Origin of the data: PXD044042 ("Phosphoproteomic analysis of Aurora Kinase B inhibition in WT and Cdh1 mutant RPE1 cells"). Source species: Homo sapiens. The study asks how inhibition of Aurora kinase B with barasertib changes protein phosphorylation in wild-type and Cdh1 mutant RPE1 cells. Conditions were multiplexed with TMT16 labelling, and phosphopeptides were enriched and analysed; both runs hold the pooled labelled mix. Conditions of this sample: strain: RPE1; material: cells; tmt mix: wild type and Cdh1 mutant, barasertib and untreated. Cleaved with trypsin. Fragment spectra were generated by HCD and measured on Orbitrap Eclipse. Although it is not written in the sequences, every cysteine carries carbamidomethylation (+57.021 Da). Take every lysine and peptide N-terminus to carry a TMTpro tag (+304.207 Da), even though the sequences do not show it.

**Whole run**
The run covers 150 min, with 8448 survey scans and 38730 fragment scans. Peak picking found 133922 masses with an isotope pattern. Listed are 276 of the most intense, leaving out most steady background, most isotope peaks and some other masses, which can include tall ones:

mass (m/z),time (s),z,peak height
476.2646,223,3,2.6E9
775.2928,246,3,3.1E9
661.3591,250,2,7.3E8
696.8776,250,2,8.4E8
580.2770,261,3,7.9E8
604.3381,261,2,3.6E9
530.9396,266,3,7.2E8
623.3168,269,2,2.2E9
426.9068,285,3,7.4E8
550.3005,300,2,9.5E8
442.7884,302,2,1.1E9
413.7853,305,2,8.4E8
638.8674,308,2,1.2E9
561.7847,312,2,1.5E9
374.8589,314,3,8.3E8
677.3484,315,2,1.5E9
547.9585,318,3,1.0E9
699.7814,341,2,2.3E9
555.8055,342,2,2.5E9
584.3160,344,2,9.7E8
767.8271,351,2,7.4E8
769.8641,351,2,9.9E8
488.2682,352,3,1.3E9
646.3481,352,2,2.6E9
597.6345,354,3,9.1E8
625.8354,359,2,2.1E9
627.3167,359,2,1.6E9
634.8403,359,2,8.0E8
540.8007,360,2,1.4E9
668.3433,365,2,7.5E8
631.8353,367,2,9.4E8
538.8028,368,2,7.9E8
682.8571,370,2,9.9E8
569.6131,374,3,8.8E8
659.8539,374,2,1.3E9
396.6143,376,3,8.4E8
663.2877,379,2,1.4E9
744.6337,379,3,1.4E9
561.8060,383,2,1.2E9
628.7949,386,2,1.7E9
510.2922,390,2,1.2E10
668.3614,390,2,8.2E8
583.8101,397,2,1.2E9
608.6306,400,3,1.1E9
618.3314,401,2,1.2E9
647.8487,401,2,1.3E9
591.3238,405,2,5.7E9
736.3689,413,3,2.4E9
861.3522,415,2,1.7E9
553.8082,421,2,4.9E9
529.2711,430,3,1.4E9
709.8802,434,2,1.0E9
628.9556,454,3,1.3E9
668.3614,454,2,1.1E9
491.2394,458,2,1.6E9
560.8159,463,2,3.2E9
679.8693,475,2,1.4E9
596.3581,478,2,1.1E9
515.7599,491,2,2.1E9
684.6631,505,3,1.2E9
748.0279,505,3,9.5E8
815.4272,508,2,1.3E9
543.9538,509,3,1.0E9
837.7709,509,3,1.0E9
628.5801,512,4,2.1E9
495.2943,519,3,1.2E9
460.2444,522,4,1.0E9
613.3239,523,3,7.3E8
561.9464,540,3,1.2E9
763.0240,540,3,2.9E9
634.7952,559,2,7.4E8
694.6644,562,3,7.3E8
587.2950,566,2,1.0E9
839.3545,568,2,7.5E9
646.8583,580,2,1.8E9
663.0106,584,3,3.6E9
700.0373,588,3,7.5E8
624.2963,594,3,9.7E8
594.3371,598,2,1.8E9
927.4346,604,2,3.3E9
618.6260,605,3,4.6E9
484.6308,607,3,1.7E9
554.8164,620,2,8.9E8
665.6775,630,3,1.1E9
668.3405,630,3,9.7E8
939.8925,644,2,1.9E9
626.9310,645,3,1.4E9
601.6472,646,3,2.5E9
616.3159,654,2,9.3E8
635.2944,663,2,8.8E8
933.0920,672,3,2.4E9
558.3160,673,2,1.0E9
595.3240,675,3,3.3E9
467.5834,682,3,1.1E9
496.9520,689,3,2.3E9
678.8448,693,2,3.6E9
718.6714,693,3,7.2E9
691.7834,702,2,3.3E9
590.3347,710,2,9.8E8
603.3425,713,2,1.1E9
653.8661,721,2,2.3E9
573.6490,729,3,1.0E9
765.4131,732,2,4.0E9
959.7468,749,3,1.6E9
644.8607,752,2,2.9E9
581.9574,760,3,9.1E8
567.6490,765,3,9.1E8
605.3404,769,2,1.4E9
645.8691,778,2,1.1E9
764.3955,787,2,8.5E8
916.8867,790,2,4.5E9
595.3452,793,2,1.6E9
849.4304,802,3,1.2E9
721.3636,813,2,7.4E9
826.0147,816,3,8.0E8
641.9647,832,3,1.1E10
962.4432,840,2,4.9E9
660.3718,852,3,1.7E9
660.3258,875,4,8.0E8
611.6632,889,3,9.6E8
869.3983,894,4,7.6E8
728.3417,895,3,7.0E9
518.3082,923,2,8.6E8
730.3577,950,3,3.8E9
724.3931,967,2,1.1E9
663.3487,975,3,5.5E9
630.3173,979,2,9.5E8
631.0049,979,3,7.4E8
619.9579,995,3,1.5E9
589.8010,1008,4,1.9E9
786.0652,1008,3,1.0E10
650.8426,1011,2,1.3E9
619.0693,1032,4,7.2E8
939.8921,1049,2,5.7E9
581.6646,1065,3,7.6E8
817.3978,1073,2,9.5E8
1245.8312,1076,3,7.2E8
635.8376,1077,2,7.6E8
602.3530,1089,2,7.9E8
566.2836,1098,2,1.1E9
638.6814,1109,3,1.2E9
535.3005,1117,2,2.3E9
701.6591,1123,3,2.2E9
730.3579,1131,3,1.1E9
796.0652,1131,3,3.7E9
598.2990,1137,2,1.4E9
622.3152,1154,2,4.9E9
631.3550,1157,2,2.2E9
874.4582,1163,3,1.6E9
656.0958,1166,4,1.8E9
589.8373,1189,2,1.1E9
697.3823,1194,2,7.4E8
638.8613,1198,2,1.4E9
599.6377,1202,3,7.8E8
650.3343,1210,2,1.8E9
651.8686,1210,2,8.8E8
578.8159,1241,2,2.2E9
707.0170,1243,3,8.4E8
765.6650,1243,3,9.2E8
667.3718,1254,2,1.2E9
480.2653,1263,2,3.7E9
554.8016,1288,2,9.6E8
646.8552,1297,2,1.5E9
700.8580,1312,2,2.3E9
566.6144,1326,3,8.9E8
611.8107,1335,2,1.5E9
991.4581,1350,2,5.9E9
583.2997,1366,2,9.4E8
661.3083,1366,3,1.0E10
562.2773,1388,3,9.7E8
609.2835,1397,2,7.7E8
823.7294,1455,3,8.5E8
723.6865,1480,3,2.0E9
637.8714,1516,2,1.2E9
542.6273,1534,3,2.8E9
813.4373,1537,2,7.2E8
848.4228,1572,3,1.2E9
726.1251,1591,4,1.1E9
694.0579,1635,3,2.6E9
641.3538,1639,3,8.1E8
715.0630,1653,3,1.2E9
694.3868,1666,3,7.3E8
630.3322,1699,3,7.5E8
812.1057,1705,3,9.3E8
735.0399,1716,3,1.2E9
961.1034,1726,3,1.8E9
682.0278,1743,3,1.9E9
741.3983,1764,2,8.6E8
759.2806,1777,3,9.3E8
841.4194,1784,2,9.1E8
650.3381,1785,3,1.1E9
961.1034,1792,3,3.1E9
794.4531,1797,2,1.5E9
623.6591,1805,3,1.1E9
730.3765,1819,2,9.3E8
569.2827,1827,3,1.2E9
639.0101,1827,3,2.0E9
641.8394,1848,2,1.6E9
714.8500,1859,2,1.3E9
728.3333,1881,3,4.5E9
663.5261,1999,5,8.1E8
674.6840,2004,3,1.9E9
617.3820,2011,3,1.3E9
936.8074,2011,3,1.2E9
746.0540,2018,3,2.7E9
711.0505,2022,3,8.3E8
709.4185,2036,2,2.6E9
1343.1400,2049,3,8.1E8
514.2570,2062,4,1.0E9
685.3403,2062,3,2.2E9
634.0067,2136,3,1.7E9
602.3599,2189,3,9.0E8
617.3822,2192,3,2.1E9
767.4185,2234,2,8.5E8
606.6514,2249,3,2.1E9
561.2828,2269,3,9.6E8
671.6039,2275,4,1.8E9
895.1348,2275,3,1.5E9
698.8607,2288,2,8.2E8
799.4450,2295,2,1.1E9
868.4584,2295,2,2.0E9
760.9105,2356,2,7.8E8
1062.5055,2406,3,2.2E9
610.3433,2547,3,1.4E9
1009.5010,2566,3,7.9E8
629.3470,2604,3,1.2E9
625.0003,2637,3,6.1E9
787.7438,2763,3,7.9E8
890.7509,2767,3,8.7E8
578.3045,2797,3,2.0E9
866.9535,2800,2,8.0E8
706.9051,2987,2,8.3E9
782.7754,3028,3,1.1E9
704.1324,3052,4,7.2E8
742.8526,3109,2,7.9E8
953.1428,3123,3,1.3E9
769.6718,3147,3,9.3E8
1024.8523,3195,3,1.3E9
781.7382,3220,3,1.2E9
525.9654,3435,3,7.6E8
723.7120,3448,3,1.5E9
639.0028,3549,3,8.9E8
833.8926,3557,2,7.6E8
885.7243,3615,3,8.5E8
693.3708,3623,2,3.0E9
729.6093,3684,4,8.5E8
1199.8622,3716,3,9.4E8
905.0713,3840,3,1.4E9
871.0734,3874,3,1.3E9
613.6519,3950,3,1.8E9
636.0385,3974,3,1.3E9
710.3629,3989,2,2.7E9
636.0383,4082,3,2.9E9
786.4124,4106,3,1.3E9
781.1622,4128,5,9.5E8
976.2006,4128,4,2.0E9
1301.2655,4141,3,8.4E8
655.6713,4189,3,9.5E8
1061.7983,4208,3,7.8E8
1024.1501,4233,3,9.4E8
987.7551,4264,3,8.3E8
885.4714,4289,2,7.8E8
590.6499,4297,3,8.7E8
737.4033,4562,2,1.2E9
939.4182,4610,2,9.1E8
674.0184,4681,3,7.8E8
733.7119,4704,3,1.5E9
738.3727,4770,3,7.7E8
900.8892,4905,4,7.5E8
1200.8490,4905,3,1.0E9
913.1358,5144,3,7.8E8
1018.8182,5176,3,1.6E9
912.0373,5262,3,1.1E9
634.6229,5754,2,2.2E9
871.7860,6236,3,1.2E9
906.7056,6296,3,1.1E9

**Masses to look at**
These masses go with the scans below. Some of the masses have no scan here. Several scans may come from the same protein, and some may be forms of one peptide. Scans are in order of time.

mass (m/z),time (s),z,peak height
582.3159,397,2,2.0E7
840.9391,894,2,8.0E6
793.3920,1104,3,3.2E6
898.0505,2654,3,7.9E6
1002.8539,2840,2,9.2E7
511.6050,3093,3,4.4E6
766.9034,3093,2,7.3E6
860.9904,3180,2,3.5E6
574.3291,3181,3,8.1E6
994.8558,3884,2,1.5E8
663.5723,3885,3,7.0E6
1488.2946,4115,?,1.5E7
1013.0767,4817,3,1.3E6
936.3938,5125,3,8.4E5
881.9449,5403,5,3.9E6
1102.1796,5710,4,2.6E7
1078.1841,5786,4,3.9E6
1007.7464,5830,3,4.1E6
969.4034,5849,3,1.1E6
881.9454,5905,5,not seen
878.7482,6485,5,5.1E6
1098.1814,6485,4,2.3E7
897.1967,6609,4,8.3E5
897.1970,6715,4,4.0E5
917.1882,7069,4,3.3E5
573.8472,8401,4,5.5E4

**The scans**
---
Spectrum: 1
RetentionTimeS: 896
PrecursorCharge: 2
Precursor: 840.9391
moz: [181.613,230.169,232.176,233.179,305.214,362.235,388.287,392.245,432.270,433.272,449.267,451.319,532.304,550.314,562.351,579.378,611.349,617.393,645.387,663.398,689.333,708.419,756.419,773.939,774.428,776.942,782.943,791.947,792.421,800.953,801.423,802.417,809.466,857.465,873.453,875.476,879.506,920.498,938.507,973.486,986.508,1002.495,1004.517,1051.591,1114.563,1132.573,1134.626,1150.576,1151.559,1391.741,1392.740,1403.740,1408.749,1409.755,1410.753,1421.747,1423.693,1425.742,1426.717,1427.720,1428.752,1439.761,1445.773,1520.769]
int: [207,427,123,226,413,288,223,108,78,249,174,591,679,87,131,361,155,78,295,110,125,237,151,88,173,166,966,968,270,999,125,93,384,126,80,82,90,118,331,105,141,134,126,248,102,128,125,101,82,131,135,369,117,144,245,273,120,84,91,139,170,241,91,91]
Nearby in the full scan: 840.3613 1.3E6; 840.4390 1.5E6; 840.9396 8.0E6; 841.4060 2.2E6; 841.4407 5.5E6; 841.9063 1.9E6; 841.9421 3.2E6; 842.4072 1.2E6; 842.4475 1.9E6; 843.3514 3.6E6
Ions assigned: 451.319 is y1, 579.378 is y2, 708.419 is y3, 809.466 is y4, 938.507 is y5, 1051.591 is y6, 362.235 is b1, 449.267 is b2, 562.351 is y2-NH3, 920.498 is y5-H2O, 1134.626 is y7-H3PO4, 532.304 is b3-H3PO4, 645.387 is b4-H3PO4, 774.428 is b5-H3PO4, 875.476 is b6-H3PO4, 1004.517 is b7-H3PO4, 1132.573 is b8-H3PO4, 791.947 is precursor-H3PO4^2, 305.214 is tag ion
Assignment: GST[Phospho]IETEQK
Chance of being right: 99%

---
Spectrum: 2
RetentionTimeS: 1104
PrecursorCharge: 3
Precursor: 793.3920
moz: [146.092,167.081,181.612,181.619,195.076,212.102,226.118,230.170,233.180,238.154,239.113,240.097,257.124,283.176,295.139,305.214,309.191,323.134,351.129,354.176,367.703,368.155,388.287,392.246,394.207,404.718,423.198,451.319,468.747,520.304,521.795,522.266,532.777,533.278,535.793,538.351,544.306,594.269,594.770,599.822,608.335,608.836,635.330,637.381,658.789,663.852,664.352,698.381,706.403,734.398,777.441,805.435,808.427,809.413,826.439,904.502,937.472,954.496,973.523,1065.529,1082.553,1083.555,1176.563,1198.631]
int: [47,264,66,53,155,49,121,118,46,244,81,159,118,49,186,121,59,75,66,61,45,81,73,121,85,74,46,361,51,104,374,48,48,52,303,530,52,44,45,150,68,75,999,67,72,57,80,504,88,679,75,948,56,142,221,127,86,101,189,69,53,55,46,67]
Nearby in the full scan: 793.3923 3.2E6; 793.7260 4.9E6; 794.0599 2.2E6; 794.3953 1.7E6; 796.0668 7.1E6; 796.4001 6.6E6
Ions assigned: 451.319 is y1, 538.351 is y2, 698.381 is y3, 826.439 is y4, 954.496 is y5, 1082.553 is y6, 392.246 is b1, 520.304 is b2, 635.330 is b3, 734.398 is b4, 805.435 is b5, 904.502 is b6, 808.427 is y4-H2O, 809.413 is y4-NH3, 404.718 is y4-H2O^2, 937.472 is y5-NH3, 468.747 is y5-H2O^2, 1065.529 is y6-NH3, 532.777 is y6-H2O^2, 973.523 is b7-H3PO4, 1198.631 is b9-H3PO4, 706.403 is a4, 777.441 is a5, 226.118 is internal-PQ, 257.124 is internal-QQ, 354.176 is internal-PQQ, 305.214 is tag ion, 533.278 is y6-H2O^2 M+1, 1083.555 is y6 M+1
Assignment: SQDVAVS[Phospho]PQQQQCSK
Chance of being right: 99%

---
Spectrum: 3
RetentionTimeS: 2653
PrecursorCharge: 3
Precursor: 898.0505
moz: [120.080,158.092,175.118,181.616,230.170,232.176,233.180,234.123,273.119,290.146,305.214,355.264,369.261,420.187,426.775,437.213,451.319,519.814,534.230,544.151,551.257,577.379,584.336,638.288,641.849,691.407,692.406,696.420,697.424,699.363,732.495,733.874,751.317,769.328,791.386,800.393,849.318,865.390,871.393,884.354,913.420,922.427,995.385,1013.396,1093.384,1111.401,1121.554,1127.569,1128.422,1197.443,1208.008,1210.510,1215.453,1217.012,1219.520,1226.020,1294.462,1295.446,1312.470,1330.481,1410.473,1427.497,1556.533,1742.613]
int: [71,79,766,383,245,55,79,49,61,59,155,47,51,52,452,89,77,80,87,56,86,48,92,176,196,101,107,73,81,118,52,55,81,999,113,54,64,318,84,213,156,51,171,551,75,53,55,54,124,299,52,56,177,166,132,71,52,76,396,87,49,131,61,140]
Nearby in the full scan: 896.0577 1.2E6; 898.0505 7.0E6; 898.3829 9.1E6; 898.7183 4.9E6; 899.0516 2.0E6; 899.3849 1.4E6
Ions assigned: 175.118 is y1, 290.146 is y2, 437.213 is y3, 551.257 is y4, 638.288 is y5, 769.328 is y6, 884.354 is y7, 1013.396 is y8, 1128.422 is y9, 369.261 is b1^2, 426.775 is b2^2, 519.814 is b3^2, 584.336 is b4^2, 641.849 is b5^2, 699.363 is b6^2, 158.092 is y1-NH3, 273.119 is y2-NH3, 420.187 is y3-NH3, 534.230 is y4-NH3, 751.317 is y6-H2O, 995.385 is y8-H2O, 1111.401 is y9-NH3, 1197.443 is y10-H3PO4, 1312.470 is y11-H3PO4, 1427.497 is y12-H3PO4, 1556.533 is y13-H3PO4, 1742.613 is y14-H3PO4, 733.874 is b7-H3PO4^2, 791.386 is b8-H3PO4^2, 913.420 is b10-H3PO4^2, 865.390 is precursor-H3PO4^3, 120.080 is Imm-F, 305.214 is tag ion
Assignment: KDWEDDS[Phospho]DEDMSNFDR
Chance of being right: 99%

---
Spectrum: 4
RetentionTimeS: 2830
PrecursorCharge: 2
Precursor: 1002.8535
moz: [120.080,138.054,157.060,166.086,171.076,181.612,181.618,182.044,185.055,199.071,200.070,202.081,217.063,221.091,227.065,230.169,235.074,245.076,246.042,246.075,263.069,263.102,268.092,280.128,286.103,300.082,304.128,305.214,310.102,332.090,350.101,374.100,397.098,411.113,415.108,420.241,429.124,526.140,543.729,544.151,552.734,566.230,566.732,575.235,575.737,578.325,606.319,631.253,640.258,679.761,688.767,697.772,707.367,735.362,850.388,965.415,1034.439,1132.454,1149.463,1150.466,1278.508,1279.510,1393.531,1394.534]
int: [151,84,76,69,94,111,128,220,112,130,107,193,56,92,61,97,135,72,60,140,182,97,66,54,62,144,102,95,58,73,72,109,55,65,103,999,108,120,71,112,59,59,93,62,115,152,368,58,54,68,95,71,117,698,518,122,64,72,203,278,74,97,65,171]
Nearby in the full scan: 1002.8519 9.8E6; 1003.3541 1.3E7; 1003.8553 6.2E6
Ions assigned: 166.086 is y1, 280.128 is y2, 420.241 is b1, 606.319 is b2, 735.362 is b3, 850.388 is b4, 965.415 is b5, 263.102 is y2-NH3, 1034.439 is b6-H3PO4, 1149.463 is b7-H3PO4, 1278.508 is b8-H3PO4, 1393.531 is b9-H3PO4, 578.325 is a2, 707.367 is a3, 202.081 is internal-SN, 217.063 is internal-M[Oxidation]S-H2O, 227.065 is internal-ED-H2O, 235.074 is internal-M[Oxidation]S, 245.076 is internal-ED, 263.069 is internal-DM[Oxidation], 332.090 is internal-DM[Oxidation]S-H2O, 350.101 is internal-DM[Oxidation]S, 120.080 is Imm-F, 305.214 is tag ion, 1150.466 is b7-H3PO4 M+1, 1279.510 is b8-H3PO4 M+1
Assignment: DWEDDS[Phospho]DEDM[Oxidation]SNF
Chance of being right: 99%

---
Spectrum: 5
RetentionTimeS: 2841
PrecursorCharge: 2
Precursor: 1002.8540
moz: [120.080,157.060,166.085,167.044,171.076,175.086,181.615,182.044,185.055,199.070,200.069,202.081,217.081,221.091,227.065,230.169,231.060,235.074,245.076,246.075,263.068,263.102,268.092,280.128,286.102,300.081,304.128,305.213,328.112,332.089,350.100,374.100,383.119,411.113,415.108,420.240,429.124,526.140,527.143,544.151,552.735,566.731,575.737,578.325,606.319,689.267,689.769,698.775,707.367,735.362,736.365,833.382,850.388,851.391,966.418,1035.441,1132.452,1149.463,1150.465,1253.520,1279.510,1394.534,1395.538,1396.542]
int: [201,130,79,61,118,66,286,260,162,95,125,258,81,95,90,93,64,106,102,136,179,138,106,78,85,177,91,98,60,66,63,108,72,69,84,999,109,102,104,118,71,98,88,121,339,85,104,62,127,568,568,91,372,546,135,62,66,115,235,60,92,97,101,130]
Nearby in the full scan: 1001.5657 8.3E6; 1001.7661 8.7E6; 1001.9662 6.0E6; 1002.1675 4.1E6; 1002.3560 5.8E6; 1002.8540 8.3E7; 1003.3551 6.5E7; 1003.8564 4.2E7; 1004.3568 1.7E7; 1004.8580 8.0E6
Same precursor as scan 4 and at about the same time. The peaks in common include that scan's b1, b2, b3, b4, y1 and y2.
Ions assigned: 166.085 is y1, 280.128 is y2, 420.240 is b1, 606.319 is b2, 735.362 is b3, 850.388 is b4, 263.102 is y2-NH3, 1149.463 is b7-H3PO4, 578.325 is a2, 707.367 is a3, 332.089 is internal-DM[Oxidation]S-H2O, 350.100 is internal-DM[Oxidation]S, 120.080 is Imm-F, 305.213 is tag ion
Assignment: DWEDDS[Phospho]DEDM[Oxidation]SNF
Chance of being right: 60%
Next best: DWEDDSDEDM[Oxidation]S[Phospho]NF (confidence 40%)
The site of the modification is ambiguous.

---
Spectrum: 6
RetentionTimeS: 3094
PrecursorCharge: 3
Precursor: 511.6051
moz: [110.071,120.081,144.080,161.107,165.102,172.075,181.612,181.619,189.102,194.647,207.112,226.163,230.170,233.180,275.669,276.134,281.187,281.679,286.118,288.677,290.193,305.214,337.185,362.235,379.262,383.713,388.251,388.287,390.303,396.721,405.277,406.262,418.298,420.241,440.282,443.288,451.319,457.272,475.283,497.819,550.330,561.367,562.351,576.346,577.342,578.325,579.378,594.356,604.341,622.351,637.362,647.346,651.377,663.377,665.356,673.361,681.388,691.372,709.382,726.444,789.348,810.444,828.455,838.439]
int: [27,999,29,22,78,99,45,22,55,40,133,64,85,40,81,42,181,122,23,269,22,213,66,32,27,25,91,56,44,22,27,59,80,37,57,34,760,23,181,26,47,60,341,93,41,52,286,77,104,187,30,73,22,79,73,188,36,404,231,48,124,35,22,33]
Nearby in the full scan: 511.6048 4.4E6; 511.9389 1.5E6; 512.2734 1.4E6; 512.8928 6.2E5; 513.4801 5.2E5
Ions assigned: 451.319 is y1, 226.163 is y1^2, 579.378 is y2, 290.193 is y2^2, 726.444 is y3, 406.262 is b1, 561.367 is y2-H2O, 562.351 is y2-NH3, 281.679 is y2-NH3^2, 475.283 is b2-H3PO4, 622.351 is b3-H3PO4, 709.382 is b4-H3PO4, 789.348 is b4-H2O, 276.134 is internal-FQ, 120.081 is Imm-F, 305.214 is tag ion
Assignment: TS[Phospho]FSFQK
Chance of being right: 85%

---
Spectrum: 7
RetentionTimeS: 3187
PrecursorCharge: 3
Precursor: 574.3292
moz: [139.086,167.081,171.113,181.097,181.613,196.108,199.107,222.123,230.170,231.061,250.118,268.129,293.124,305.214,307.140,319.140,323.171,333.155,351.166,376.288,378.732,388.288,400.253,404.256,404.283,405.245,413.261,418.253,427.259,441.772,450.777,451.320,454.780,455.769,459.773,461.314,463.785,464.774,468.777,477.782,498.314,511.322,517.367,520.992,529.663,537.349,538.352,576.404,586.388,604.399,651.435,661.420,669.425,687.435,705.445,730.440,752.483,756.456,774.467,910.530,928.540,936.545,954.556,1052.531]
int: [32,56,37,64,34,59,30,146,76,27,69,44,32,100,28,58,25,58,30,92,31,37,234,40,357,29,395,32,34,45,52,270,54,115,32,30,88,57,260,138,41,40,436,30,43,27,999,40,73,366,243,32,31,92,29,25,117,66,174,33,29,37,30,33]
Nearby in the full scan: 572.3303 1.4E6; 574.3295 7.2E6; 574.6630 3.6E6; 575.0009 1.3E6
Ions assigned: 451.320 is y1, 538.352 is y2, 651.435 is y3, 752.483 is y4, 404.283 is b1, 517.367 is b2, 604.399 is b3, 705.445 is b4, 586.388 is b3-H2O, 687.435 is b4-H2O, 774.467 is b5-H3PO4, 1052.531 is b7-H2O, 376.288 is a1, 576.404 is a3, 171.113 is internal-PT-CO, 181.097 is internal-PT-H2O, 199.107 is internal-PT, 305.214 is tag ion
Assignment: VLSTS[Phospho]PTISK
Chance of being right: 99%

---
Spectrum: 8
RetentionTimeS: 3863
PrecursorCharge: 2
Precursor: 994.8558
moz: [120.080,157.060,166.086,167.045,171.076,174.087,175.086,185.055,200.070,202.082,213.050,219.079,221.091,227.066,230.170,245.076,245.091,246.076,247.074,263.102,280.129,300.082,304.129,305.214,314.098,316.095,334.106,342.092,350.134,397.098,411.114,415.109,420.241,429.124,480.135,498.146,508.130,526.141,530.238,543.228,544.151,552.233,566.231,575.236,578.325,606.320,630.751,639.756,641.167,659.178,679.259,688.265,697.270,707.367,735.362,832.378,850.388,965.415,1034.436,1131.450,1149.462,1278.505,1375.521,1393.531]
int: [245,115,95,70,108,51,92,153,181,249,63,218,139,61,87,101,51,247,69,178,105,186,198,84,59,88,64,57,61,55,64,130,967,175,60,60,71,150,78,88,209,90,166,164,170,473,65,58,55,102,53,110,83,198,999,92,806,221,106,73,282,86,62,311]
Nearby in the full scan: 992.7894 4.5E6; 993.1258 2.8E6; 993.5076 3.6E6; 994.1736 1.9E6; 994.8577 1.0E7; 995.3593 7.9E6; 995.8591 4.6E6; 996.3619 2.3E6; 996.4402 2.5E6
Relative to scan 4, the neutral mass is about 16.00 Da lighter. Recurring here: scan 4's b1, b2, b3, b4, b5, y1 and y2.
Ions assigned: 166.086 is y1, 280.129 is y2, 420.241 is b1, 606.320 is b2, 735.362 is b3, 850.388 is b4, 965.415 is b5, 263.102 is y2-NH3, 350.134 is y3-NH3, 832.378 is b4-H2O, 1034.436 is b6-H3PO4, 1149.462 is b7-H3PO4, 1278.505 is b8-H3PO4, 1393.531 is b9-H3PO4, 578.325 is a2, 707.367 is a3, 174.087 is internal-SN-CO, 202.082 is internal-SN, 219.079 is internal-MS, 227.066 is internal-ED-H2O, 245.076 is internal-ED, 247.074 is internal-DM, 316.095 is internal-DMS-H2O, 334.106 is internal-DMS, 120.080 is Imm-F, 305.214 is tag ion
Assignment: DWEDDS[Phospho]DEDMSNF
Chance of being right: 99%

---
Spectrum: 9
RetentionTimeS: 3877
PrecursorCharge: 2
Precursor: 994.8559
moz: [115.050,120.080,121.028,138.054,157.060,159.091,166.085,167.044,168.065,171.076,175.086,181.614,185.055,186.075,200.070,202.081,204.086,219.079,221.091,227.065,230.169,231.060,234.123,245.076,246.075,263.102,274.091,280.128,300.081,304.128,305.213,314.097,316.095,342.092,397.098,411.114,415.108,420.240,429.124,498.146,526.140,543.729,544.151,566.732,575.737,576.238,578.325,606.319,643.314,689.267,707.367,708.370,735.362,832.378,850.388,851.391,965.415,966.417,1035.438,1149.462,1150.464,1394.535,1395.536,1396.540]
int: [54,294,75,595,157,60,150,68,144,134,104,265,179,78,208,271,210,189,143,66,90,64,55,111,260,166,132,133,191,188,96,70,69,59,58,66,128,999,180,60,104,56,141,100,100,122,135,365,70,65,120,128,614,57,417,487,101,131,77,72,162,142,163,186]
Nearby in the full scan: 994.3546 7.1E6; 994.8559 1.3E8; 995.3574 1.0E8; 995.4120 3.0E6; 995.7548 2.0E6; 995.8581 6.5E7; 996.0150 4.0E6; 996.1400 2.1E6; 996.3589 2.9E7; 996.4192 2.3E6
Same precursor as scan 8 and at about the same time. Shared peaks include scan 8's b1, b2, b3, b4, b5, y1 and y2.
Ions assigned: 166.085 is y1, 280.128 is y2, 420.240 is b1, 606.319 is b2, 735.362 is b3, 850.388 is b4, 965.415 is b5, 263.102 is y2-NH3, 832.378 is b4-H2O, 1149.462 is b7-H3PO4, 578.325 is a2, 707.367 is a3, 120.080 is Imm-F, 159.091 is Imm-W, 305.213 is tag ion
Assignment: DWEDDS[Phospho]DEDMSNF
Chance of being right: 65%
Next best: DWEDDSDEDMS[Phospho]NF (confidence 35%)
The site of the modification is ambiguous.

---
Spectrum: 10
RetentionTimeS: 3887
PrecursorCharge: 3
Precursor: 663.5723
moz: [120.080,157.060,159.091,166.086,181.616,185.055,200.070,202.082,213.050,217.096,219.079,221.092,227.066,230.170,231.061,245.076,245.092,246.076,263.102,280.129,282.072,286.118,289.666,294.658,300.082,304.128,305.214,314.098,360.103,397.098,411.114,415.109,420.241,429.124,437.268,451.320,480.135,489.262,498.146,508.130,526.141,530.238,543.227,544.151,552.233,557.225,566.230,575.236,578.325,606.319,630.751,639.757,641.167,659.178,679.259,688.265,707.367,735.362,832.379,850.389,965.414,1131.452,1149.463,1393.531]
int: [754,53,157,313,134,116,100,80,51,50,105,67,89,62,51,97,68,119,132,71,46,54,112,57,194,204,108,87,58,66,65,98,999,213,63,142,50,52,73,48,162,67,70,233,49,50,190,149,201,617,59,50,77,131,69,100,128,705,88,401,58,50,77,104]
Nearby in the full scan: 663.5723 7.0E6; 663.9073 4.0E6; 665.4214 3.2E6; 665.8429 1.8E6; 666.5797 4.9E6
Same neutral mass as scan 8, in a different charge state and at about the same time. Shared peaks include scan 8's b1, b2, b3, b4, b5, y1 and y2.
Ions assigned: 166.086 is y1, 280.129 is y2, 420.241 is b1, 606.319 is b2, 735.362 is b3, 850.389 is b4, 965.414 is b5, 263.102 is y2-NH3, 832.379 is b4-H2O, 1149.463 is b7-H3PO4, 1393.531 is b9-H3PO4, 578.325 is a2, 707.367 is a3, 202.082 is internal-SN, 219.079 is internal-MS, 227.066 is internal-ED-H2O, 231.061 is internal-DD, 245.076 is internal-ED, 360.103 is internal-EDD, 120.080 is Imm-F, 159.091 is Imm-W, 305.214 is tag ion
Assignment: DWEDDS[Phospho]DEDMSNF
Chance of being right: 99%

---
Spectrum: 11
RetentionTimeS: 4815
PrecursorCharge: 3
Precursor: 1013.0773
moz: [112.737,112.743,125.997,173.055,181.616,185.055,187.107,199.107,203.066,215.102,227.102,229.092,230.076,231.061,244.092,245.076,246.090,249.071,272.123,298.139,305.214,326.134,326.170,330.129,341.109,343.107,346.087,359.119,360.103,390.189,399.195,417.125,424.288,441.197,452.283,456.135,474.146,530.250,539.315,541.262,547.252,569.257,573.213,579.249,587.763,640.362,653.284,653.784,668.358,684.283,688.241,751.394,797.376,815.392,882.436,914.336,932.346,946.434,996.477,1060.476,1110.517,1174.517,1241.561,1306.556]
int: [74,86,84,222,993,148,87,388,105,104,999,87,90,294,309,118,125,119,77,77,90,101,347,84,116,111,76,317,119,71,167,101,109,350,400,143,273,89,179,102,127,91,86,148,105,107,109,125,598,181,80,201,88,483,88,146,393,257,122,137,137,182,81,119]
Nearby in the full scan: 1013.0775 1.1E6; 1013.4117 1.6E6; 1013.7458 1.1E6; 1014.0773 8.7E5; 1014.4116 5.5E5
Ions assigned: 249.071 is y2, 932.346 is y9, 452.283 is b1, 539.315 is b2, 668.358 is b3, 815.392 is b4, 946.434 is b5, 1060.476 is b6, 1174.517 is b7, 231.061 is y2-H2O, 346.087 is y3-H2O, 417.125 is y4-H2O, 474.146 is y5-H2O, 688.241 is y7-H2O, 914.336 is y9-H2O, 751.394 is b4-CH4SO, 797.376 is b4-H2O, 882.436 is b5-CH4SO, 996.477 is b6-CH4SO, 1110.517 is b7-CH4SO, 1241.561 is b8-CH4SO, 424.288 is a1, 640.362 is a3, 230.076 is internal-GGD, 244.092 is internal-DGA, 246.090 is internal-MGG, 272.123 is internal-VDG, 326.170 is internal-DLP, 330.129 is internal-DVD, 359.119 is internal-GGDE, 360.103 is internal-DED, 441.197 is internal-PEVD, 569.257 is internal-PEVDGA, 305.214 is tag ion
Assignment: FSEM[Oxidation]MNNMGGDEDVDLPEVDGADDD
Chance of being right: 90%

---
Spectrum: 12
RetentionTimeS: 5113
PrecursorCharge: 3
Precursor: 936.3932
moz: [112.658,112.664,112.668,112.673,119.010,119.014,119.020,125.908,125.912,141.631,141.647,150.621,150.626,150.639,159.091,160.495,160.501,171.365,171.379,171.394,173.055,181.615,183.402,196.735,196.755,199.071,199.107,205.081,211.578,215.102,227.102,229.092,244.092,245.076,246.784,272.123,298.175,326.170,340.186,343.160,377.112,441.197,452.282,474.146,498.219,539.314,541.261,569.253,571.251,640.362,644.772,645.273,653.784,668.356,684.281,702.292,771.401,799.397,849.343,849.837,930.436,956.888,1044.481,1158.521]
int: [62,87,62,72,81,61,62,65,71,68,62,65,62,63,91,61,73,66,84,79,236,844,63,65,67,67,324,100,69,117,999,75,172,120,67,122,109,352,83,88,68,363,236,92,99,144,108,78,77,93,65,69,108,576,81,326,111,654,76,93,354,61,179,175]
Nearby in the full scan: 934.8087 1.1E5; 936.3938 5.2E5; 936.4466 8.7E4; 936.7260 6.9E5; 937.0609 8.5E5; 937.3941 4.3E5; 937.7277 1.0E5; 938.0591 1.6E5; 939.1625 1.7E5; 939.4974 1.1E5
Compared with scan 11, this peptide measures about 230.05 Da lighter. Recurring here: that scan's b1, b2 and b3. Moved by the same mass: that scan's y9 to 702.292 (y7 here).
Ions assigned: 205.081 is y2, 702.292 is y7, 452.282 is b1, 539.314 is b2, 668.356 is b3, 799.397 is b4, 930.436 is b5, 1044.481 is b6, 1158.521 is b7, 244.092 is y3-H2O, 684.281 is y7-H2O, 640.362 is a3, 771.401 is a4, 272.123 is internal-VDG, 326.170 is internal-DLP, 340.186 is internal-LPE, 343.160 is internal-VDGA, 377.112 is internal-M[Oxidation]GGD, 441.197 is internal-PEVD, 498.219 is internal-PEVDG, 569.253 is internal-PEVDGA
Assignment: FSEMMNNM[Oxidation]GGDEDVDLPEVDGAD
Chance of being right: 90%

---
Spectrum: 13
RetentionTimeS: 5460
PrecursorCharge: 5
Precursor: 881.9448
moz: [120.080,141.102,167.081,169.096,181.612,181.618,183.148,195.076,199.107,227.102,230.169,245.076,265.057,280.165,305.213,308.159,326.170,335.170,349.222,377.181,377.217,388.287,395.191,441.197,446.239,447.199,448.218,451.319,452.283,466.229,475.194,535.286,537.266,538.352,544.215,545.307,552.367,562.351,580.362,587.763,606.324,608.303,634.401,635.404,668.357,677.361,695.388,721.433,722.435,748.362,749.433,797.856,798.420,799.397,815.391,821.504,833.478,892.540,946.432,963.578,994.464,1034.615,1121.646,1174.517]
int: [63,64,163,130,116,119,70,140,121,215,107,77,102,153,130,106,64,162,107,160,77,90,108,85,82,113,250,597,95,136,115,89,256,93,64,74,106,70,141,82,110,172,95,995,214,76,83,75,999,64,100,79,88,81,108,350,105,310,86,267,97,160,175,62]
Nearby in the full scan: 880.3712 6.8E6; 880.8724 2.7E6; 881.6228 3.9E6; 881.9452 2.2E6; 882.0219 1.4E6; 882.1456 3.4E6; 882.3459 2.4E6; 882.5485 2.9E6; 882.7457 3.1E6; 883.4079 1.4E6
Against scan 11, this peptide measures about 1368.48 Da heavier. Shared peaks include that scan's b1, b3, b5 and b7.
Ions assigned: 451.319 is y1, 580.362 is y2, 695.388 is y3, 452.283 is b1, 668.357 is b3, 799.397 is b4, 946.432 is b5, 1174.517 is b7, 562.351 is y2-H2O, 994.464 is y6-H3PO4, 120.080 is Imm-F, 305.213 is tag ion
Assignment: FSEMM[Oxidation]NNMGGDEDVDLPEVDGADDDS[Phospho]QDS[Phospho]DDEK
Chance of being right: 55%
Next best: FSEM[Oxidation]MNNMGGDEDVDLPEVDGADDDS[Phospho]QDS[Phospho]DDEK (confidence 35%)
The site of the modification is ambiguous.

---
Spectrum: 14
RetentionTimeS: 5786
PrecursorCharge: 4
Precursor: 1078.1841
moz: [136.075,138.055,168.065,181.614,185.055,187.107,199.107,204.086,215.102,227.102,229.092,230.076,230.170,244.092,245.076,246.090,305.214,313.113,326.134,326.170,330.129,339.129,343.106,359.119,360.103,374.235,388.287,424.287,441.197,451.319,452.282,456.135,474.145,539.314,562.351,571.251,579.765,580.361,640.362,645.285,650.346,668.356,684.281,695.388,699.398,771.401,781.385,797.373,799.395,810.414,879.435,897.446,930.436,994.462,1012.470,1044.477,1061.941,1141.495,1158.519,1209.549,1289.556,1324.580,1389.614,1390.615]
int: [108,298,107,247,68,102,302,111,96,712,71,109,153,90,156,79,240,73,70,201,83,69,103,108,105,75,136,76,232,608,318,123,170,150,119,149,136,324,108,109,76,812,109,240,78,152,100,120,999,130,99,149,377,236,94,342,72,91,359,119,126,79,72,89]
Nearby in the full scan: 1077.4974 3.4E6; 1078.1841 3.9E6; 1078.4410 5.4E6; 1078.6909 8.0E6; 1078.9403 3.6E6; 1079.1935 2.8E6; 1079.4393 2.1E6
Against scan 11, the neutral mass is about 1272.50 Da heavier. Shared peaks include scan 11's b1, b2 and b3.
Ions assigned: 451.319 is y1, 580.361 is y2, 695.388 is y3, 810.414 is y4, 897.446 is y5, 1012.470 is y6, 452.282 is b1, 539.314 is b2, 668.356 is b3, 799.395 is b4, 930.436 is b5, 1044.477 is b6, 1158.519 is b7, 1289.556 is b8, 562.351 is y2-H2O, 879.435 is y5-H2O, 994.462 is y6-H2O, 1209.549 is y8-H3PO4, 1324.580 is y9-H3PO4, 1061.941 is y17-H3PO4^2, 650.346 is b3-H2O, 781.385 is b4-H2O, 1141.495 is b7-NH3, 424.287 is a1, 640.362 is a3, 771.401 is a4, 187.107 is internal-DV-CO, 199.107 is internal-PE-CO, 215.102 is internal-DV, 227.102 is internal-PE, 229.092 is internal-NN, 230.076 is internal-GGD, 244.092 is internal-QD, 245.076 is internal-DE, 246.090 is internal-MN, 326.170 is internal-DLP, 330.129 is internal-DVD, 359.119 is internal-GGDE, 360.103 is internal-DED, 441.197 is internal-PEVD, 305.214 is tag ion
Assignment: FSEMMNNMGGDEDVDLPEVDGADDDS[Phospho]QDSDDEK
Chance of being right: 95%
Next best: FSEMMNNMGGDEDVDLPEVDGADDDSQDS[Phospho]DDEK (confidence 5%)
The site of the modification is ambiguous.

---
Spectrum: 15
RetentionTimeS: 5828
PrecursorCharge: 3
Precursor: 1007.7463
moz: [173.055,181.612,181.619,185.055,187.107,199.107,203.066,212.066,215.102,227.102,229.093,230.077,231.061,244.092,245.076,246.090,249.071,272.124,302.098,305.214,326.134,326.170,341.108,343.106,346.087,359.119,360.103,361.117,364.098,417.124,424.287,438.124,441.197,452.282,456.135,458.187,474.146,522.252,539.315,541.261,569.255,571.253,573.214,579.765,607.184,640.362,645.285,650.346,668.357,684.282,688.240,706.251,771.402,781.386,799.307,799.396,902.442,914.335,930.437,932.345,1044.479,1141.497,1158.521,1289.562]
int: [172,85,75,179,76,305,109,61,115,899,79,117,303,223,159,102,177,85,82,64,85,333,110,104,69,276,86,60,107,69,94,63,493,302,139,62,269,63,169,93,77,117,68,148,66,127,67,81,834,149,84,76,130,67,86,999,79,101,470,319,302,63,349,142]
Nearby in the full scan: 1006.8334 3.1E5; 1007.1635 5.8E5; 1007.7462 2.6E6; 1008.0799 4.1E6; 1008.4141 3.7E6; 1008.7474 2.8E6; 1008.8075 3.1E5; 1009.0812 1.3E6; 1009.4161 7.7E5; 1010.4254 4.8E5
Relative to scan 11, this peptide measures about 15.99 Da lighter. Recurring here: that scan's b1, b2, b3, y2 and y9. Shifted by that mass: that scan's b4 to 799.396, b5 to 930.437, b6 to 1044.479, b7 to 1158.521.
Ions assigned: 249.071 is y2, 364.098 is y3, 607.184 is y6, 706.251 is y7, 932.345 is y9, 452.282 is b1, 539.315 is b2, 668.357 is b3, 799.396 is b4, 930.437 is b5, 1044.479 is b6, 1158.521 is b7, 1289.562 is b8, 231.061 is y2-H2O, 346.087 is y3-H2O, 417.124 is y4-H2O, 474.146 is y5-H2O, 688.240 is y7-H2O, 914.335 is y9-H2O, 650.346 is b3-H2O, 781.386 is b4-H2O, 1141.497 is b7-NH3, 424.287 is a1, 640.362 is a3, 771.402 is a4, 902.442 is a5, 173.055 is internal-GD, 187.107 is internal-DV-CO, 199.107 is internal-PE-CO, 215.102 is internal-DV, 227.102 is internal-PE, 229.093 is internal-NN, 230.077 is internal-GGD, 244.092 is internal-DGA, 245.076 is internal-DE, 246.090 is internal-MN, 272.124 is internal-VDG, 302.098 is internal-GDE, 326.170 is internal-DLP, 359.119 is internal-GGDE, 360.103 is internal-DED, 361.117 is internal-MGGD, 441.197 is internal-PEVD, 569.255 is internal-PEVDGA, 305.214 is tag ion
Assignment: FSEMMNNMGGDEDVDLPEVDGADDD
Chance of being right: 99%

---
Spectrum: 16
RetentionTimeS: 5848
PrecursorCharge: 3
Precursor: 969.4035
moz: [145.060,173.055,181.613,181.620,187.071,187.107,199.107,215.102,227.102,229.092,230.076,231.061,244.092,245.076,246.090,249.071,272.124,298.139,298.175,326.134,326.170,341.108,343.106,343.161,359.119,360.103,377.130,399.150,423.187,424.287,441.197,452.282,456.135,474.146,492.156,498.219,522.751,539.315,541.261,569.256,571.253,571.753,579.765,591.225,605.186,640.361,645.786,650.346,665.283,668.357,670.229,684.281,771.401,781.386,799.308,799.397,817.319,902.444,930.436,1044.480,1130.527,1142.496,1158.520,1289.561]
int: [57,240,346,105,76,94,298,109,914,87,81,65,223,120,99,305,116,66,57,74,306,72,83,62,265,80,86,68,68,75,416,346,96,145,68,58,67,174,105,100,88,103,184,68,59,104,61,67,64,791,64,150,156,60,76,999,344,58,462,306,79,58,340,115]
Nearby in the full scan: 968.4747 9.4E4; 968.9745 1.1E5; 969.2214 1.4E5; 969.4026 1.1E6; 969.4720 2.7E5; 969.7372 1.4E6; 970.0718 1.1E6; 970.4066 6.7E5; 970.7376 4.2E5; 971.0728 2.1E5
Relative to scan 15, this peptide measures about 115.03 Da lighter. Shared peaks include that scan's b2, b3, b4, b5, b6, b7, b8 and y2. Shifted by that mass: that scan's y6 to 492.156 (y5 here), y7 to 591.225 (y6 here), y9 to 817.319 (y8 here).
Ions assigned: 249.071 is y2, 377.130 is y4, 492.156 is y5, 591.225 is y6, 817.319 is y8, 452.282 is b1, 539.315 is b2, 668.357 is b3, 799.397 is b4, 930.436 is b5, 1044.480 is b6, 1158.520 is b7, 1289.561 is b8, 231.061 is y2-H2O, 359.119 is y4-H2O, 474.146 is y5-H2O, 799.308 is y8-H2O, 650.346 is b3-H2O, 781.386 is b4-H2O, 424.287 is a1, 640.361 is a3, 771.401 is a4, 902.444 is a5, 1130.527 is a7, 145.060 is internal-GD-CO, 173.055 is internal-GD, 187.071 is internal-AD, 187.107 is internal-DV-CO, 199.107 is internal-PE-CO, 215.102 is internal-DV, 227.102 is internal-PE, 229.092 is internal-NN, 230.076 is internal-GGD, 244.092 is internal-DGA, 245.076 is internal-DE, 246.090 is internal-MN, 272.124 is internal-VDG, 326.170 is internal-DLP, 343.161 is internal-VDGA, 360.103 is internal-DED, 441.197 is internal-PEVD, 498.219 is internal-PEVDG, 569.256 is internal-PEVDGA
Assignment: FSEMMNNMGGDEDVDLPEVDGADD
Chance of being right: 99%

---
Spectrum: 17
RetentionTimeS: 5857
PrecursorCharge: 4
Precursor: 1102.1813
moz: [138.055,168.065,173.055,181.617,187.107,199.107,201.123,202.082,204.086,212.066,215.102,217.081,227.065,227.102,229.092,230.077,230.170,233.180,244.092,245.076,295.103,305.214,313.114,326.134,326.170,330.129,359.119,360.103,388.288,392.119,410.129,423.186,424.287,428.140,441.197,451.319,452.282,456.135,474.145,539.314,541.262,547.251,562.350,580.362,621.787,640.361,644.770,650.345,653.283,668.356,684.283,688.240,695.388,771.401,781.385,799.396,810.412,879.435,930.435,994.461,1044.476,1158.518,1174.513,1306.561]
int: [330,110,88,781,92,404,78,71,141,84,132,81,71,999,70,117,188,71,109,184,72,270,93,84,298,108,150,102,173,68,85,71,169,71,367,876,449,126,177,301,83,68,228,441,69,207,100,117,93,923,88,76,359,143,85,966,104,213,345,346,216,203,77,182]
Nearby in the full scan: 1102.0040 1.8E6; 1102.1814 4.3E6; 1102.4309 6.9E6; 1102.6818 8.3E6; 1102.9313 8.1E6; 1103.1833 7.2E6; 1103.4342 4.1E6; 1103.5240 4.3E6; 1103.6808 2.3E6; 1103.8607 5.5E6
Relative to scan 14, the neutral mass is about 95.99 Da heavier. Recurring here: scan 14's b4, b5, b6, b7, y1, y2, y3 and y4.
Ions assigned: 451.319 is y1, 580.362 is y2, 695.388 is y3, 810.412 is y4, 452.282 is b1, 539.314 is b2, 668.356 is b3, 799.396 is b4, 930.435 is b5, 1044.476 is b6, 1158.518 is b7, 562.350 is y2-H2O, 879.435 is y5-H3PO4, 994.461 is y6-H3PO4, 650.345 is b3-H2O, 781.385 is b4-H2O, 424.287 is a1, 640.361 is a3, 771.401 is a4, 173.055 is internal-GD, 187.107 is internal-DV-CO, 199.107 is internal-PE-CO, 215.102 is internal-DV, 217.081 is internal-SE, 227.065 is internal-DE-H2O, 227.102 is internal-PE, 229.092 is internal-NN, 230.077 is internal-GGD, 244.092 is internal-QD, 245.076 is internal-DE, 326.170 is internal-DLP, 330.129 is internal-DVD, 359.119 is internal-GGDE, 360.103 is internal-DED, 441.197 is internal-PEVD, 305.214 is tag ion
Assignment: FSEMMNNM[Oxidation]GGDEDVDLPEVDGADDDS[Phospho]QDS[Phospho]DDEK
Chance of being right: 90%

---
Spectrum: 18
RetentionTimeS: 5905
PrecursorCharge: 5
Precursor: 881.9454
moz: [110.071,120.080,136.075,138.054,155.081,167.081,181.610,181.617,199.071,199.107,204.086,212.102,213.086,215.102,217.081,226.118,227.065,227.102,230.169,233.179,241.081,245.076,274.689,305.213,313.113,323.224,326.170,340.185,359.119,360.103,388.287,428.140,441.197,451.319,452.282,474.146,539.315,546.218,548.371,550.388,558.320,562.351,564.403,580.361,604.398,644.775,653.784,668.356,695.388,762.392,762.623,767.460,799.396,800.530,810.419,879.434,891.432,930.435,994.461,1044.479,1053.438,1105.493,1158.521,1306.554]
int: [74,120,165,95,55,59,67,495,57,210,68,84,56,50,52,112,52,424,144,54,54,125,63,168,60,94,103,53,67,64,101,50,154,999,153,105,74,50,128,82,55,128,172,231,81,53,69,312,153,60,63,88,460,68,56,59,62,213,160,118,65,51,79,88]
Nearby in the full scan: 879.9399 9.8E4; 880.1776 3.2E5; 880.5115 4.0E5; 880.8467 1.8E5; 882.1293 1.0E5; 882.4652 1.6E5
The same neutral mass as scan 17, in a different charge state. The peaks in common include that scan's b4, b5, b6, b7, y1, y2, y3 and y4.
Ions assigned: 451.319 is y1, 580.361 is y2, 695.388 is y3, 810.419 is y4, 452.282 is b1, 539.315 is b2, 668.356 is b3, 799.396 is b4, 930.435 is b5, 1044.479 is b6, 1158.521 is b7, 562.351 is y2-H2O, 879.434 is y5-H3PO4, 994.461 is y6-H3PO4, 199.071 is internal-SE-H2O, 199.107 is internal-PE-CO, 215.102 is internal-DV, 217.081 is internal-SE, 227.065 is internal-DE-H2O, 227.102 is internal-PE, 245.076 is internal-DE, 326.170 is internal-DLP, 340.185 is internal-LPE, 359.119 is internal-GGDE, 360.103 is internal-DED, 441.197 is internal-PEVD, 120.080 is Imm-F, 305.213 is tag ion
Assignment: FSEMMNNM[Oxidation]GGDEDVDLPEVDGADDDS[Phospho]QDS[Phospho]DDEK
Chance of being right: 90%

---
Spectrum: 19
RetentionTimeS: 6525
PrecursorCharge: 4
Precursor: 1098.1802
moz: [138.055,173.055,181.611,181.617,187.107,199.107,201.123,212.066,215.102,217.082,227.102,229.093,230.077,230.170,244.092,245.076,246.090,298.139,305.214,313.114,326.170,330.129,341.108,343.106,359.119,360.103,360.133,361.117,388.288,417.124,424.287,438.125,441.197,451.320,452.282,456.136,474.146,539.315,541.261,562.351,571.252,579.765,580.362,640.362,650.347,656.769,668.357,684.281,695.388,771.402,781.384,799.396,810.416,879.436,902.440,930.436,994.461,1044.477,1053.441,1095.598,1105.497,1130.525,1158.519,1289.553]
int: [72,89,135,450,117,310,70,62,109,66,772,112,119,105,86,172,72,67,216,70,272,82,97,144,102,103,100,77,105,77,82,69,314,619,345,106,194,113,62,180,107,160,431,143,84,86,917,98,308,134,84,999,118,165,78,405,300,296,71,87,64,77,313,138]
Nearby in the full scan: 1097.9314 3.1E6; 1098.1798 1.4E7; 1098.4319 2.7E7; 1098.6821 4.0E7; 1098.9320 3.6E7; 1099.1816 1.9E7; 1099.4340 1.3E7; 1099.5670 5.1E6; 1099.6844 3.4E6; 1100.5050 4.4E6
Compared with scan 14, the neutral mass is about 79.98 Da heavier. Recurring here: that scan's b5, b6, b7, b8, y1, y2, y3 and y4.
Ions assigned: 451.320 is y1, 580.362 is y2, 695.388 is y3, 810.416 is y4, 452.282 is b1, 539.315 is b2, 668.357 is b3, 799.396 is b4, 930.436 is b5, 1044.477 is b6, 1158.519 is b7, 1289.553 is b8, 562.351 is y2-H2O, 879.436 is y5-H3PO4, 994.461 is y6-H3PO4, 650.347 is b3-H2O, 781.384 is b4-H2O, 424.287 is a1, 640.362 is a3, 771.402 is a4, 902.440 is a5, 1130.525 is a7, 173.055 is internal-GD, 187.107 is internal-DV-CO, 199.107 is internal-PE-CO, 215.102 is internal-DV, 217.082 is internal-SE, 227.102 is internal-PE, 229.093 is internal-NN, 230.077 is internal-GGD, 244.092 is internal-QD, 245.076 is internal-DE, 246.090 is internal-MN, 326.170 is internal-DLP, 330.129 is internal-DVD, 359.119 is internal-GGDE, 360.103 is internal-DED, 360.133 is internal-MNN, 361.117 is internal-MGGD, 417.124 is internal-GDED, 441.197 is internal-PEVD, 305.214 is tag ion
Assignment: FSEMMNNMGGDEDVDLPEVDGADDDS[Phospho]QDS[Phospho]DDEK
Chance of being right: 90%

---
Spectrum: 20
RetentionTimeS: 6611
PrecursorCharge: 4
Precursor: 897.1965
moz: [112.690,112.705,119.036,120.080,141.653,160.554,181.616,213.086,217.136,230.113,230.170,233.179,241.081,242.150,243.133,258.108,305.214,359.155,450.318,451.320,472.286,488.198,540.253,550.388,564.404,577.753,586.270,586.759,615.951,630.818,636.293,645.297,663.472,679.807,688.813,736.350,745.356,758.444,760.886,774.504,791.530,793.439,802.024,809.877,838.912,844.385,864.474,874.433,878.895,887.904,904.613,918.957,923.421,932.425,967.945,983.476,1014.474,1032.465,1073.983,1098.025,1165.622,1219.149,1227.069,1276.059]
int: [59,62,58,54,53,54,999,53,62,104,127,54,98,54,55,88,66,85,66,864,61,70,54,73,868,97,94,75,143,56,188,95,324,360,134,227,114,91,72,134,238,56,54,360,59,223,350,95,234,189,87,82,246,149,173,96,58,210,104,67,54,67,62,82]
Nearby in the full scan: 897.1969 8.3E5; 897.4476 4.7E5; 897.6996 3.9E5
Ions assigned: 451.320 is y1, 564.404 is y2, 663.472 is y3, 791.530 is y4, 904.613 is y5, 645.297 is b8^2, 688.813 is b9^2, 745.356 is b10^2, 809.877 is b11^2, 932.425 is b14^2, 967.945 is b15^2, 1032.465 is b16^2, 1276.059 is b20^2, 774.504 is y4-NH3, 758.444 is b4-H2O, 586.759 is b7-H2O^2, 636.293 is b8-H2O^2, 679.807 is b9-H2O^2, 736.350 is b10-H2O^2, 760.886 is b11-H3PO4^2, 844.385 is b12-H2O^2, 887.904 is b13-H2O^2, 923.421 is b14-H2O^2, 918.957 is b15-H3PO4^2, 983.476 is b16-H3PO4^2, 1073.983 is b17-H2O^2, 1098.025 is b18-H3PO4^2, 1227.069 is b20-H3PO4^2, 230.113 is internal-TQ, 242.150 is internal-LQ, 243.133 is internal-LE, 258.108 is internal-QE, 359.155 is internal-ETQ, 488.198 is internal-ETQE, 305.214 is tag ion
Assignment: RDSICSS[Phospho]VSLESSAAETQEEMLQVLK
Chance of being right: 40%
Next best: RDSICS[Phospho]SVSLESSAAETQEEMLQVLK (confidence 40%); RDS[Phospho]ICSSVSLESSAAETQEEMLQVLK (confidence 15%); RDSICSSVS[Phospho]LESSAAETQEEMLQVLK (confidence 5%)
The site of the modification is ambiguous.

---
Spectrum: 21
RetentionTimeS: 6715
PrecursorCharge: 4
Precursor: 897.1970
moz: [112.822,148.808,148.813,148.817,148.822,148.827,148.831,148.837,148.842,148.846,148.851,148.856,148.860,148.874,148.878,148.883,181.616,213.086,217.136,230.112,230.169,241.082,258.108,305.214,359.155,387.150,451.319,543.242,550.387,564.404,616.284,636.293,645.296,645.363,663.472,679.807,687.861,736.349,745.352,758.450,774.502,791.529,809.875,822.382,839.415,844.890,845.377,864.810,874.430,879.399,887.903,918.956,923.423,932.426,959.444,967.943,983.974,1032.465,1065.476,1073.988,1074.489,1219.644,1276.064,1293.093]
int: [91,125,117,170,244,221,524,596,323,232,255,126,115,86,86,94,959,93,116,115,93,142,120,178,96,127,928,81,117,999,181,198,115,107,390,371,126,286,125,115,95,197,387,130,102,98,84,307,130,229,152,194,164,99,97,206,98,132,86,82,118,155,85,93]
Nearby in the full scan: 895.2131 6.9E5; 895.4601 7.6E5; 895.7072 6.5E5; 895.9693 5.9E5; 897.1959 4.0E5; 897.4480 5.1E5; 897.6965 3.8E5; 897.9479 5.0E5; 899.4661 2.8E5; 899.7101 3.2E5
Ions assigned: 451.319 is y1, 564.404 is y2, 663.472 is y3, 791.529 is y4, 645.296 is b8^2, 745.352 is b10^2, 809.875 is b11^2, 932.426 is b14^2, 967.943 is b15^2, 1032.465 is b16^2, 1276.064 is b20^2, 774.502 is y4-NH3, 645.363 is b3-H2O, 758.450 is b4-H2O, 636.293 is b8-H2O^2, 679.807 is b9-H2O^2, 736.349 is b10-H2O^2, 887.903 is b13-H2O^2, 923.423 is b14-H2O^2, 918.956 is b15-H3PO4^2, 1073.988 is b17-H2O^2, 230.112 is internal-TQ, 258.108 is internal-QE, 359.155 is internal-ETQ, 387.150 is internal-QEE, 305.214 is tag ion, 1074.489 is b17-H2O^2 M+1
Assignment: RDSICSS[Phospho]VSLESSAAETQEEMLQVLK
Chance of being right: 30%
Next best: RDSICS[Phospho]SVSLESSAAETQEEMLQVLK (confidence 30%); RDS[Phospho]ICSSVSLESSAAETQEEMLQVLK (confidence 20%); RDSICSSVS[Phospho]LESSAAETQEEMLQVLK (confidence 10%)
The site of the modification is ambiguous.

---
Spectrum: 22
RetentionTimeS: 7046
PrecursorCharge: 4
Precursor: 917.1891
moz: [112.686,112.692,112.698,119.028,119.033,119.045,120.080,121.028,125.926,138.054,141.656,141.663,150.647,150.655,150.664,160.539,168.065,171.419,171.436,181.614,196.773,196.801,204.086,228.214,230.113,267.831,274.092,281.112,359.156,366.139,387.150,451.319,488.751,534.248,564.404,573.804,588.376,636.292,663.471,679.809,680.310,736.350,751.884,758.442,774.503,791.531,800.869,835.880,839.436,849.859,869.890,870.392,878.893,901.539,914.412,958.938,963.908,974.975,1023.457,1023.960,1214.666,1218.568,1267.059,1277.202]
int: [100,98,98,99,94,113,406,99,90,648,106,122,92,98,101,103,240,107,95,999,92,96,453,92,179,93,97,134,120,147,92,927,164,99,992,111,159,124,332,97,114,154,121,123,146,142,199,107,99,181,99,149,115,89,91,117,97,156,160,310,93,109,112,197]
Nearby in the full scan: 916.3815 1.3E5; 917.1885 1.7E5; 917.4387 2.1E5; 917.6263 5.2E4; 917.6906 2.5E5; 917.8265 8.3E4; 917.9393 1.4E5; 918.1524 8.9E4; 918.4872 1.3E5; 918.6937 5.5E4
Ions assigned: 451.319 is y1, 564.404 is y2, 663.471 is y3, 791.531 is y4, 849.859 is b11^2, 774.503 is y4-NH3, 758.442 is b4-H3PO4, 636.292 is b8-H3PO4^2, 679.809 is b9-H3PO4^2, 736.350 is b10-H3PO4^2, 800.869 is b11-H3PO4^2, 958.938 is b15-H3PO4^2, 1023.457 is b16-H3PO4^2, 1267.059 is b20-H3PO4^2, 230.113 is internal-SAA, 359.156 is internal-ETQ, 387.150 is internal-QEE, 680.310 is b9-H3PO4^2 M+1, 1023.960 is b16-H3PO4^2 M+1
Assignment: RDS[Phospho]ICSS[Phospho]VSLESSAAETQEEMLQVLK
Chance of being right: 30%
Next best: RDSICS[Phospho]S[Phospho]VSLESSAAETQEEMLQVLK (confidence 30%); RDS[Phospho]ICS[Phospho]SVSLESSAAETQEEMLQVLK (confidence 25%)
The site of the modification is ambiguous.

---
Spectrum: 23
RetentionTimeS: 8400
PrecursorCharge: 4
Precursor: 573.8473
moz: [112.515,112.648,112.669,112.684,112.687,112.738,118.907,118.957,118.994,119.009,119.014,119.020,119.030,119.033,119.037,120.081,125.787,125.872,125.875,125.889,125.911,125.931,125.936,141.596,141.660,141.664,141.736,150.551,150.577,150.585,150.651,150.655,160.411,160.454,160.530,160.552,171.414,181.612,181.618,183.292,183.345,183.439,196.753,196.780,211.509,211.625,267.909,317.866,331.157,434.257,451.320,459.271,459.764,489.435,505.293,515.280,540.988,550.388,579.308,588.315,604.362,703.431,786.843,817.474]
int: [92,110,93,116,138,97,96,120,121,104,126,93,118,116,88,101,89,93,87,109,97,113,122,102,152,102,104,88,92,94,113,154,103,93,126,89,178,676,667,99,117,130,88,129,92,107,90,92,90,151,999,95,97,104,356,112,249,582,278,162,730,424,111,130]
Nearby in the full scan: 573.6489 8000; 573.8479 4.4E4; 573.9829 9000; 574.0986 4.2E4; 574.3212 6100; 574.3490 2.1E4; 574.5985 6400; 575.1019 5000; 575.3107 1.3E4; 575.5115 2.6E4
Ions assigned: 451.320 is y1, 550.388 is y2, 434.257 is b1, 505.293 is b2, 604.362 is b3, 703.431 is b4, 817.474 is b5
Assignment: EAVVNTQELLDLLVK
Chance of being right: 99%

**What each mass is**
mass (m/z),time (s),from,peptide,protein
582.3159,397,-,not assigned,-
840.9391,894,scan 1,GST[Phospho]IETEQK,ENAH
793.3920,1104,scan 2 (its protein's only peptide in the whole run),SQDVAVS[Phospho]PQQQQCSK,EDC3 (rests on one peptide)
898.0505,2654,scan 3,KDWEDDS[Phospho]DEDMSNFDR,PTGES3
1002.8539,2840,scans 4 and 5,DWEDDS[Phospho]DEDM[Oxidation]SNF,PTGES3
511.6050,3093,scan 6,TS[Phospho]FSFQK,MAPKAP1
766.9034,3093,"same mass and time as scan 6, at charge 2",TS[Phospho]FSFQK,MAPKAP1
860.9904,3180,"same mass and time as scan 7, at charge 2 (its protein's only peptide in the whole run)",VLSTS[Phospho]PTISK,IQCE (rests on one peptide)
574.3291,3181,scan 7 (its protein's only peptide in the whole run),VLSTS[Phospho]PTISK,IQCE (rests on one peptide)
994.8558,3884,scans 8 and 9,DWEDDS[Phospho]DEDMSNF,PTGES3
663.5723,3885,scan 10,DWEDDS[Phospho]DEDMSNF,PTGES3
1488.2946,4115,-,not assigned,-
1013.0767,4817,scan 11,FSEM[Oxidation]MNNMGGDEDVDLPEVDGADDD,PTGES3
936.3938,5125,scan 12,FSEMMNNM[Oxidation]GGDEDVDLPEVDGAD,PTGES3
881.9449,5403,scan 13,FSEMM[Oxidation]NNMGGDEDVDLPEVDGADDDS[Phospho]QDS[Phospho]DDEK (site uncertain),PTGES3
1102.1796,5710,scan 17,FSEMMNNM[Oxidation]GGDEDVDLPEVDGADDDS[Phospho]QDS[Phospho]DDEK,PTGES3
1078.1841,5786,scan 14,FSEMMNNMGGDEDVDLPEVDGADDDS[Phospho]QDSDDEK (site uncertain),PTGES3
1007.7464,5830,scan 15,FSEMMNNMGGDEDVDLPEVDGADDD,PTGES3
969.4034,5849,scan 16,FSEMMNNMGGDEDVDLPEVDGADD,PTGES3
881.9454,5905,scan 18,FSEMMNNM[Oxidation]GGDEDVDLPEVDGADDDS[Phospho]QDS[Phospho]DDEK,PTGES3
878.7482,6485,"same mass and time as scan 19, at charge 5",FSEMMNNMGGDEDVDLPEVDGADDDS[Phospho]QDS[Phospho]DDEK,PTGES3
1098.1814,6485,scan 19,FSEMMNNMGGDEDVDLPEVDGADDDS[Phospho]QDS[Phospho]DDEK,PTGES3
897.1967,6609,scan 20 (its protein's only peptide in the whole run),RDSICSS[Phospho]VSLESSAAETQEEMLQVLK (site uncertain),GOLGA3 (rests on one peptide)
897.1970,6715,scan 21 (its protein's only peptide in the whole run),RDSICSS[Phospho]VSLESSAAETQEEMLQVLK (site uncertain),GOLGA3 (rests on one peptide)
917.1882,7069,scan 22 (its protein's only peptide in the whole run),RDS[Phospho]ICSS[Phospho]VSLESSAAETQEEMLQVLK (site uncertain),GOLGA3 (rests on one peptide)
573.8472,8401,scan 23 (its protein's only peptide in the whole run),EAVVNTQELLDLLVK,PRPF8 (rests on one peptide)

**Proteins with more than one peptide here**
- Scans 3, 4, 5, 8, 9, 10, 11, 12, 13, 14, 15, 16, 17, 18 and 19: 6 peptides of Prostaglandin E synthase 3 (PTGES3, Q15185). These scans cover residues 107-155 of its 160 residues.